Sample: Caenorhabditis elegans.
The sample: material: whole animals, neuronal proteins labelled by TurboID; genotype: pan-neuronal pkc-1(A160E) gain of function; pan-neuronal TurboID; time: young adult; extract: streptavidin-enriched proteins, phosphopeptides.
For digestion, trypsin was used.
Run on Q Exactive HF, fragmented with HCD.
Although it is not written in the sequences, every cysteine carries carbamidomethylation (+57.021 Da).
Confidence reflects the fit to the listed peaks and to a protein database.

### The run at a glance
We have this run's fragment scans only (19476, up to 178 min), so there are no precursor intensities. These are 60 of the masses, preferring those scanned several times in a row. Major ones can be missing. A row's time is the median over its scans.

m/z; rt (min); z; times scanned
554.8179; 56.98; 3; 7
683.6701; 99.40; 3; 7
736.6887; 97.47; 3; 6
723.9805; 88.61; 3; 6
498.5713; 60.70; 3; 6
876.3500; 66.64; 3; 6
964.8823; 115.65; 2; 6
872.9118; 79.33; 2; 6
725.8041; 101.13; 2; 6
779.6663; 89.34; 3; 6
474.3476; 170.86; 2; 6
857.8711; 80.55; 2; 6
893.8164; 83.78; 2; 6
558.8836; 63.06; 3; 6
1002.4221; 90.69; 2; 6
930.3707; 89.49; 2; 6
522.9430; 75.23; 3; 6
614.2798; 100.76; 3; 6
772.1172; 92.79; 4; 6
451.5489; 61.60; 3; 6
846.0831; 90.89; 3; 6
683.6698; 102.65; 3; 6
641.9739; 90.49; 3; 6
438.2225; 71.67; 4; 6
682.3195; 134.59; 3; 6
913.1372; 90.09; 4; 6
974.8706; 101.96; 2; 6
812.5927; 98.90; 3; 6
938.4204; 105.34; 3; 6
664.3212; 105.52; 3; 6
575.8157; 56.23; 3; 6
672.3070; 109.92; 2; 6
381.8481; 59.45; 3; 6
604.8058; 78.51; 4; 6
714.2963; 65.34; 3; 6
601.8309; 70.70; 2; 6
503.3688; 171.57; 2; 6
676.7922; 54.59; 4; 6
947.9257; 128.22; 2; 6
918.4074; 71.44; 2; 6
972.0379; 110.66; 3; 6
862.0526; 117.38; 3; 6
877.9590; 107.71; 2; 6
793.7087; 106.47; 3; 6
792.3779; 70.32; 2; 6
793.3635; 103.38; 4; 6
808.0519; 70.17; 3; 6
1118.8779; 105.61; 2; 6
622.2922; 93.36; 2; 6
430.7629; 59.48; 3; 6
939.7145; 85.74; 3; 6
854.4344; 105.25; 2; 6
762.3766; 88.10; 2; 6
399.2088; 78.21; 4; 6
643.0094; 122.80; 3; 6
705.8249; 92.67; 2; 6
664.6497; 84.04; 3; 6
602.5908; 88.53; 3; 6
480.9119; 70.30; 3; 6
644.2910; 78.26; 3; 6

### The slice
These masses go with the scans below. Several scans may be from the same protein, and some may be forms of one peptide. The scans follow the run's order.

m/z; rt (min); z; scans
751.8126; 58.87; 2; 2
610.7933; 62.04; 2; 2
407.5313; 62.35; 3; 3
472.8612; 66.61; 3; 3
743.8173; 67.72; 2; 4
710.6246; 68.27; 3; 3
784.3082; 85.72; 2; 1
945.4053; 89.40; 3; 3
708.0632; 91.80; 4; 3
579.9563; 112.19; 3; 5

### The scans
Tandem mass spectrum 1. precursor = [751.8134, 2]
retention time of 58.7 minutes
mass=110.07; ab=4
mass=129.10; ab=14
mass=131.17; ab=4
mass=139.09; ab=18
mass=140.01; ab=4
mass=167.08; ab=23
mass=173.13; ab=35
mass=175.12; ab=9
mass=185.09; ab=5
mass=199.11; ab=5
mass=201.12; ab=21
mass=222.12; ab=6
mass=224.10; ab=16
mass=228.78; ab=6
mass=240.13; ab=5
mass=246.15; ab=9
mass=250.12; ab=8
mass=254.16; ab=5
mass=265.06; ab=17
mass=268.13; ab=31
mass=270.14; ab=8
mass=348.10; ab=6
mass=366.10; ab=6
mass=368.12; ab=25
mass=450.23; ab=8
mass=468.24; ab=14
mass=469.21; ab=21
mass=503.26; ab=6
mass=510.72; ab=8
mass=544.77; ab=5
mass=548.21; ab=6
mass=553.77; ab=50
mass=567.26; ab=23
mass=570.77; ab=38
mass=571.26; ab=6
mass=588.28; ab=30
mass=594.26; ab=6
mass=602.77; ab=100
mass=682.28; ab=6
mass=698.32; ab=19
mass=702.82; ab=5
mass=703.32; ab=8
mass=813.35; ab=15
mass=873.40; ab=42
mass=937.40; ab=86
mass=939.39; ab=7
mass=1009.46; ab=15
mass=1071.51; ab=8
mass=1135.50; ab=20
Call: TVS(ph)PTPSADSM(ox)ASR (90%)
From: Protein clarinet (cla-1, W6RTA4)
What each peak is:
175.12	y1
567.26	y5
682.28	y6
937.40	y9
469.21	y9 2+
1135.50	y11
201.12	b2
368.12	b3
503.26	y5-CH4SO
873.40	y9-CH4SO
510.72	y10-H2O 2+
1071.51	y11-CH4SO
602.77	y12-H3PO4 2+
270.14	b3-H3PO4
468.24	b5-H3PO4
548.21	b5-H2O
173.13	a2
702.82	prec-H3PO4 2+
167.08	PS-H2O internal
185.09	PS internal
199.11	PT internal
265.06	S(ph)P internal
348.10	S(ph)PT-H2O internal
366.10	S(ph)PT internal
703.32	prec-H3PO4 2+ 13C

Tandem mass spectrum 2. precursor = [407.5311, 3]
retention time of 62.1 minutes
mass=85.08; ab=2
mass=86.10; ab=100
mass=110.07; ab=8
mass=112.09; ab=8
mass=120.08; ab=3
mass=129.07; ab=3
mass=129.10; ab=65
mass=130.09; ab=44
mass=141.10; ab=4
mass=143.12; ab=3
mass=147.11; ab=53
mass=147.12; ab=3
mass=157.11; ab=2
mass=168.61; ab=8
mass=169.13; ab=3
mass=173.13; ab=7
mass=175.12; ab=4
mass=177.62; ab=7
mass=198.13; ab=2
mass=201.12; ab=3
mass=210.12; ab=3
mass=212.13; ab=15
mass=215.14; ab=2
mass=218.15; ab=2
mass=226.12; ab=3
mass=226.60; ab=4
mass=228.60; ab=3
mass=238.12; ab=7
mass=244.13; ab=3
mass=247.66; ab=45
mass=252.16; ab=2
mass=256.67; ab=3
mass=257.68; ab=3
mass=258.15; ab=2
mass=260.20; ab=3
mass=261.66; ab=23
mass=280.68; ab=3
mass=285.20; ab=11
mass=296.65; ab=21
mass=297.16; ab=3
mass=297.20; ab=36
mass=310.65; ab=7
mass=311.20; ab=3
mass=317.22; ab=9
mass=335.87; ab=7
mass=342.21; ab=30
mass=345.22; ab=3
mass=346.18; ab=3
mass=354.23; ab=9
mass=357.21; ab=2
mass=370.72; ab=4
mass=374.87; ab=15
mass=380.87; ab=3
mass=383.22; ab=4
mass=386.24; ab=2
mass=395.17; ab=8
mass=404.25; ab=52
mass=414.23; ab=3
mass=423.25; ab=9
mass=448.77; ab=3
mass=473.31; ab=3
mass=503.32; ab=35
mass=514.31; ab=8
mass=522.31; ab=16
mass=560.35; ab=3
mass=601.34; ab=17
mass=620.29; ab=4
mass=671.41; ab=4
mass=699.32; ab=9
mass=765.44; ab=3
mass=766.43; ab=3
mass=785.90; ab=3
Call: RKS(ph)S(ph)VVSGLK (99%)
From: Protein clarinet (cla-1, W6RTA4)
What each peak is:
147.11	y1
260.20	y2
317.22	y3
404.25	y4
503.32	y5
252.16	y5 2+
285.20	b2
226.60	b3 2+
129.10	y1-H2O
130.09	y1-NH3
386.24	y4-H2O
671.41	y7-H3PO4
354.23	b3-H3PO4
177.62	b3-H3PO4 2+
620.29	b5-H3PO4
310.65	b5-H3PO4 2+
374.87	prec-H3PO4 3+
226.12	VSG-H2O internal
244.13	VSG internal
258.15	SGL internal
357.21	VSGL internal
86.10	L/I immonium
112.09	R-NH3 immonium

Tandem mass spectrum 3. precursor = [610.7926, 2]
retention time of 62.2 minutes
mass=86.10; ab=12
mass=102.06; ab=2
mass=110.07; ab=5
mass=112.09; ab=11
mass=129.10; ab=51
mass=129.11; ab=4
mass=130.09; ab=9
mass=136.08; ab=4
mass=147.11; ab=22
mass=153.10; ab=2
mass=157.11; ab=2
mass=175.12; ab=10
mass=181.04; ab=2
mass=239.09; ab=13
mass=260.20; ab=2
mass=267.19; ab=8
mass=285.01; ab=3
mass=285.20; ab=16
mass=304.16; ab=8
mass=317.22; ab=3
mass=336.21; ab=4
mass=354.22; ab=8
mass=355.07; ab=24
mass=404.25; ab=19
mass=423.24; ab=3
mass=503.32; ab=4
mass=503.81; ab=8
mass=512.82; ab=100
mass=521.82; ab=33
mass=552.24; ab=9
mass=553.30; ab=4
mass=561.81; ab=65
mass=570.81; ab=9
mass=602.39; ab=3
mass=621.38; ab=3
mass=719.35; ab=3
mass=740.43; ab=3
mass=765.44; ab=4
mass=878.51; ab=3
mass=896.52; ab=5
Same neutral mass as scan 2, at another charge and at about the same time. Shared peaks include scan 2's b2, y1, y2, y3, y4 and y5.
Call: RKS(ph)S(ph)VVSGLK (99%)
From: Protein clarinet (cla-1, W6RTA4)
What each peak is:
147.11	y1
260.20	y2
317.22	y3
404.25	y4
503.32	y5
602.39	y6
285.20	b2
129.10	y1-H2O
130.09	y1-NH3
267.19	b2-H2O
354.22	b3-H3PO4
719.35	b6-H3PO4
129.11	a1
561.81	prec-H3PO4 2+
86.10	L/I immonium
112.09	R-NH3 immonium

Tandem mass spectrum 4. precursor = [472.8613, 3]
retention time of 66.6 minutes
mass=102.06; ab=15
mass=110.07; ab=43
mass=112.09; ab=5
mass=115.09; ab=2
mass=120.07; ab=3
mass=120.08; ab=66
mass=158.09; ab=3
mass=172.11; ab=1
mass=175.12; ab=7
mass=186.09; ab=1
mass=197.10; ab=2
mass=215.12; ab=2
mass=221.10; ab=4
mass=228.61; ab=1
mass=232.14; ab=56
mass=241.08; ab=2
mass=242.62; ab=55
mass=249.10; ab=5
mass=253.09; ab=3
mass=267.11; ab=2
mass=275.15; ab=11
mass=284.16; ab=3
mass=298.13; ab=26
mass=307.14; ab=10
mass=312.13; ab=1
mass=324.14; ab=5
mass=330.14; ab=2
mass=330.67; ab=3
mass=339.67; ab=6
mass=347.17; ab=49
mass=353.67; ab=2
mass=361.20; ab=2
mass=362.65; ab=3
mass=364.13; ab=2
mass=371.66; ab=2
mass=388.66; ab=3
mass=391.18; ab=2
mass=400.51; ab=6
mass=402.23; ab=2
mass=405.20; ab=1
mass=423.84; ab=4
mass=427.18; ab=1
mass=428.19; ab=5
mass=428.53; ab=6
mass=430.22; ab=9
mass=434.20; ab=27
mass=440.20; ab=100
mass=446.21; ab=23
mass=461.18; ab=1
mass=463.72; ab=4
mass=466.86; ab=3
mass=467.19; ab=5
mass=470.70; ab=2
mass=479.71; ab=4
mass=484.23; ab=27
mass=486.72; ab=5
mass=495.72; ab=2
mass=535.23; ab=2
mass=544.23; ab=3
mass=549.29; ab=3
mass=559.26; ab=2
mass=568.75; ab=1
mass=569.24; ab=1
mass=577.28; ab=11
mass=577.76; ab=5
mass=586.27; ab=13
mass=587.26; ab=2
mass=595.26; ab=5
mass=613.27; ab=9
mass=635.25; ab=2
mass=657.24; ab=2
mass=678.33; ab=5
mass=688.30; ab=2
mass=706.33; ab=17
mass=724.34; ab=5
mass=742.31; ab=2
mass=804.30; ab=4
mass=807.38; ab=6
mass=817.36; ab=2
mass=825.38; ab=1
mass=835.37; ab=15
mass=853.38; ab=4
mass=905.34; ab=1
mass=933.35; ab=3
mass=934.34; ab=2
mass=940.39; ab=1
Call: FGRS(ph)FEEHDGR (99%)
From: Protein clarinet (cla-1, W6RTA4)
What each peak is:
175.12	y1
232.14	y2
347.17	y3
484.23	y4
242.62	y4 2+
613.27	y5
307.14	y5 2+
742.31	y6
371.66	y6 2+
635.25	y10 2+
423.84	y10 3+
361.20	b3
804.30	b6
933.35	b7
158.09	y1-NH3
215.12	y2-NH3
330.14	y3-NH3
595.26	y5-H2O
298.13	y5-H2O 2+
362.65	y6-H2O 2+
479.71	y8-H3PO4 2+
586.27	y10-H3PO4 2+
430.22	b4-H3PO4
577.28	b5-H3PO4
706.33	b6-H3PO4
353.67	b6-H3PO4 2+
835.37	b7-H3PO4
486.72	b8-H3PO4 2+
544.23	b9-H3PO4 2+
440.20	prec-H3PO4 3+
466.86	prec-H2O 3+
249.10	EH-H2O internal
253.09	HD internal
267.11	EH internal
102.06	E immonium
110.07	H immonium
112.09	R-NH3 immonium
120.08	F immonium
467.19	prec-H2O 3+ 13C

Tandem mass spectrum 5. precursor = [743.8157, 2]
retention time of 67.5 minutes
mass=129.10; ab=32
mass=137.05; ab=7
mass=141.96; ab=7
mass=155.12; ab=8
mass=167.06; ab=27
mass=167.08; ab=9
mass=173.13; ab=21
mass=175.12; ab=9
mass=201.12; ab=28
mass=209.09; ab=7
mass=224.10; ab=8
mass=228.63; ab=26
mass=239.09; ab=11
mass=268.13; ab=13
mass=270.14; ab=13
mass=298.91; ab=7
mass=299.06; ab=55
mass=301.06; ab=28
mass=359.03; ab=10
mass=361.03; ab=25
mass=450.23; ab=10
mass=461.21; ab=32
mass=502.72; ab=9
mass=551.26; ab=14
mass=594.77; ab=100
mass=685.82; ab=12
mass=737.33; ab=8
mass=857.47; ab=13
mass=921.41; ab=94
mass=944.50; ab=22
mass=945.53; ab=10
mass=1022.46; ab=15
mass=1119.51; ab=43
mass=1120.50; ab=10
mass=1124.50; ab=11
Compared with scan 1, the neutral mass is about 16.00 Da lighter. The peaks in common include that scan's b2 and y1. Moved by the same mass, divided by the ion's charge: that scan's y5 to 551.26, y9 to 921.41, y9 2+ to 461.21, y11 to 1119.51.
Call: TVS(ph)PTPSADSMASR (99%)
From: Protein clarinet (cla-1, W6RTA4)
What each peak is:
175.12	y1
551.26	y5
737.33	y7
921.41	y9
461.21	y9 2+
1022.46	y10
1119.51	y11
201.12	b2
502.72	y10-H2O 2+
594.77	y12-H3PO4 2+
270.14	b3-H3PO4
173.13	a2

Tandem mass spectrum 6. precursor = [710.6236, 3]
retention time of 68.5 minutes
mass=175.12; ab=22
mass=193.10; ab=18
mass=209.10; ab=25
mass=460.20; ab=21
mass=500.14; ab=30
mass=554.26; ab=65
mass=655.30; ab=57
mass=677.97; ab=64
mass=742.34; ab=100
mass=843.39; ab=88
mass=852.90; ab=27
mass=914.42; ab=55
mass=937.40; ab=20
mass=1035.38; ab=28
Call: EES(ph)PTRESGYATSTSYER (90%)
From: Protein clarinet (cla-1, W6RTA4)
What each peak is:
175.12	y1
554.26	y4
655.30	y5
742.34	y6
843.39	y7
914.42	y8
852.90	y15 2+
1035.38	b9-H2O
677.97	prec-H3PO4 3+

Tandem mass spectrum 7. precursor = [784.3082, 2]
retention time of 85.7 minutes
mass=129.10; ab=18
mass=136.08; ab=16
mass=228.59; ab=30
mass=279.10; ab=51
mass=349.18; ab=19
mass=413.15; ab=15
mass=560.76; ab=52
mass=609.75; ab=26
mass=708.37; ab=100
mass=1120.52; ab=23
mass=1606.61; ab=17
Call: YDAPMS(ph)DPYVSSR (90%)
From: Protein clarinet (cla-1, W6RTA4)
What each peak is:
349.18	y3
708.37	y6
609.75	y10 2+
279.10	b2
1120.52	y10-H3PO4
560.76	y10-H3PO4 2+
136.08	Y immonium

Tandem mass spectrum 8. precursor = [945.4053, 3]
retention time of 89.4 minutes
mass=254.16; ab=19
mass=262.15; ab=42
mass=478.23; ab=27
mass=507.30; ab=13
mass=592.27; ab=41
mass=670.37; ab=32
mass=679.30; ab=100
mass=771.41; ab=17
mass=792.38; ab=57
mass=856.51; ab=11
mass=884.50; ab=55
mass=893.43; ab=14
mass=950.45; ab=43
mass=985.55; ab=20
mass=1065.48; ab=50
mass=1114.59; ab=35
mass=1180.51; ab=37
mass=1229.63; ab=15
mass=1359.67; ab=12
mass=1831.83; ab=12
Call: RPGPVYTITEDES(ph)EDDGTLSNSESR (99%)
From: Protein clarinet (cla-1, W6RTA4)
What each peak is:
262.15	y2
478.23	y4
592.27	y5
679.30	y6
792.38	y7
893.43	y8
950.45	y9
1065.48	y10
1180.51	y11
254.16	b2
507.30	b5
670.37	b6
771.41	b7
884.50	b8
985.55	b9
1114.59	b10
1229.63	b11
856.51	a8

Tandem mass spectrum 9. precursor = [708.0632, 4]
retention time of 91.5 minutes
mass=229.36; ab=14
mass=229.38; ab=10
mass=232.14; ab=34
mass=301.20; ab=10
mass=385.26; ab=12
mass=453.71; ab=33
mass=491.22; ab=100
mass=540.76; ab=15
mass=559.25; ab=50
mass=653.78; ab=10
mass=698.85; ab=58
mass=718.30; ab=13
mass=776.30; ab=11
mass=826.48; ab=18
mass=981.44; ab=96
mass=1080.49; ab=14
Call: IHQHFDQS(ph)SFDEVVVPTSHPDDGR (50%) or IHQHFDQSS(ph)FDEVVVPTSHPDDGR (40%)
Same sequence; the site is what is uncertain.
From: Protein clarinet (cla-1, W6RTA4)
What each peak is (first sequence):
232.14	y2
559.25	y5
981.44	y9
491.22	y9 2+
540.76	y10 2+
453.71	b7 2+
776.30	b12 2+

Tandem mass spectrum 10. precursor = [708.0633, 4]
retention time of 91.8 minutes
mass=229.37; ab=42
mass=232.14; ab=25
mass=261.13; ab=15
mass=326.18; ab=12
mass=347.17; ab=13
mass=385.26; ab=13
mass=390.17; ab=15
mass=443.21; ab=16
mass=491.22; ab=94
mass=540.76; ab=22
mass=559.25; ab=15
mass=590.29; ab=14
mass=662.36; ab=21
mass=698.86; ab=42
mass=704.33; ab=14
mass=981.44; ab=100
Call: IHQHFDQS(ph)SFDEVVVPTSHPDDGR (45%) or IHQHFDQSS(ph)FDEVVVPTSHPDDGR (45%)
Same sequence; the site is what is uncertain.
From: Protein clarinet (cla-1, W6RTA4)
What each peak is (first sequence):
232.14	y2
347.17	y3
559.25	y5
981.44	y9
491.22	y9 2+
540.76	y10 2+
590.29	y11 2+
443.21	DEVV internal

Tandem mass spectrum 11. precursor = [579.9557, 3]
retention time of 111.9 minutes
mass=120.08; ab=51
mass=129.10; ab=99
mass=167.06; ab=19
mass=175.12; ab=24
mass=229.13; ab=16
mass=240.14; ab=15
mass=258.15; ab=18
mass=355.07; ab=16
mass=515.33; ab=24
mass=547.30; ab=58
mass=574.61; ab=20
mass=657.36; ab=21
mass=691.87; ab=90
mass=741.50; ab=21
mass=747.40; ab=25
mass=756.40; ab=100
Call: KES(ph)EDRGDILNLLR (90%)
From: Protein clarinet (cla-1, W6RTA4)
What each peak is:
175.12	y1
515.33	y4
741.50	y6
657.36	y11 2+
258.15	b2
691.87	y12-H3PO4 2+
756.40	y13-H3PO4 2+
240.14	b2-H2O
547.30	prec-H3PO4 3+

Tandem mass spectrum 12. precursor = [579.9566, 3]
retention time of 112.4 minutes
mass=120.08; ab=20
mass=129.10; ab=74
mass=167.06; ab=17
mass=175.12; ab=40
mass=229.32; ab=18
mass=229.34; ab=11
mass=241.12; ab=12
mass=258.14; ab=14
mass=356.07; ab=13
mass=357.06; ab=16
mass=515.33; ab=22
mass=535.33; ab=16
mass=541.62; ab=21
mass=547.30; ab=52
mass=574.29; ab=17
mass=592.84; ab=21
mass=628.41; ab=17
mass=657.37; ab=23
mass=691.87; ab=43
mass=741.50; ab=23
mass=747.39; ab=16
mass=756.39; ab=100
The same precursor as scan 11. The peaks in common include that scan's b2, y1, y4, y6 and y11 2+.
Call: KES(ph)EDRGDILNLLR (99%)
From: Protein clarinet (cla-1, W6RTA4)
What each peak is:
175.12	y1
515.33	y4
628.41	y5
741.50	y6
535.33	y9 2+
592.84	y10 2+
657.37	y11 2+
258.14	b2
691.87	y12-H3PO4 2+
756.39	y13-H3PO4 2+
241.12	b2-NH3
547.30	prec-H3PO4 3+
574.29	prec-NH3 3+

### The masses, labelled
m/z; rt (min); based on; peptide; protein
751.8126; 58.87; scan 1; TVS(ph)PTPSADSM(ox)ASR; cla-1
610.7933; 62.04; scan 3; RKS(ph)S(ph)VVSGLK; cla-1
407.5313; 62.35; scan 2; RKS(ph)S(ph)VVSGLK; cla-1
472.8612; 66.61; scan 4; FGRS(ph)FEEHDGR; cla-1
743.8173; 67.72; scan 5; TVS(ph)PTPSADSMASR; cla-1
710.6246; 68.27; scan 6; EES(ph)PTRESGYATSTSYER; cla-1
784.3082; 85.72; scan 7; YDAPMS(ph)DPYVSSR; cla-1
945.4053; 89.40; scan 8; RPGPVYTITEDES(ph)EDDGTLSNSESR; cla-1
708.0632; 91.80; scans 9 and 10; IHQHFDQS(ph)SFDEVVVPTSHPDDGR (site uncertain); cla-1
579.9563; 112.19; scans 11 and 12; KES(ph)EDRGDILNLLR; cla-1

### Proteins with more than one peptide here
- Scans 1, 2, 3, 4, 5, 6, 7, 8, 9, 10, 11 and 12: 8 peptides of Protein clarinet (cla-1, W6RTA4). These scans cover residues 4288-4298, 4343-4366, 5377-5390, 5655-5664, 6271-6284, 7004-7021, 7405-7429 and 8341-8353 of its 8922 residues.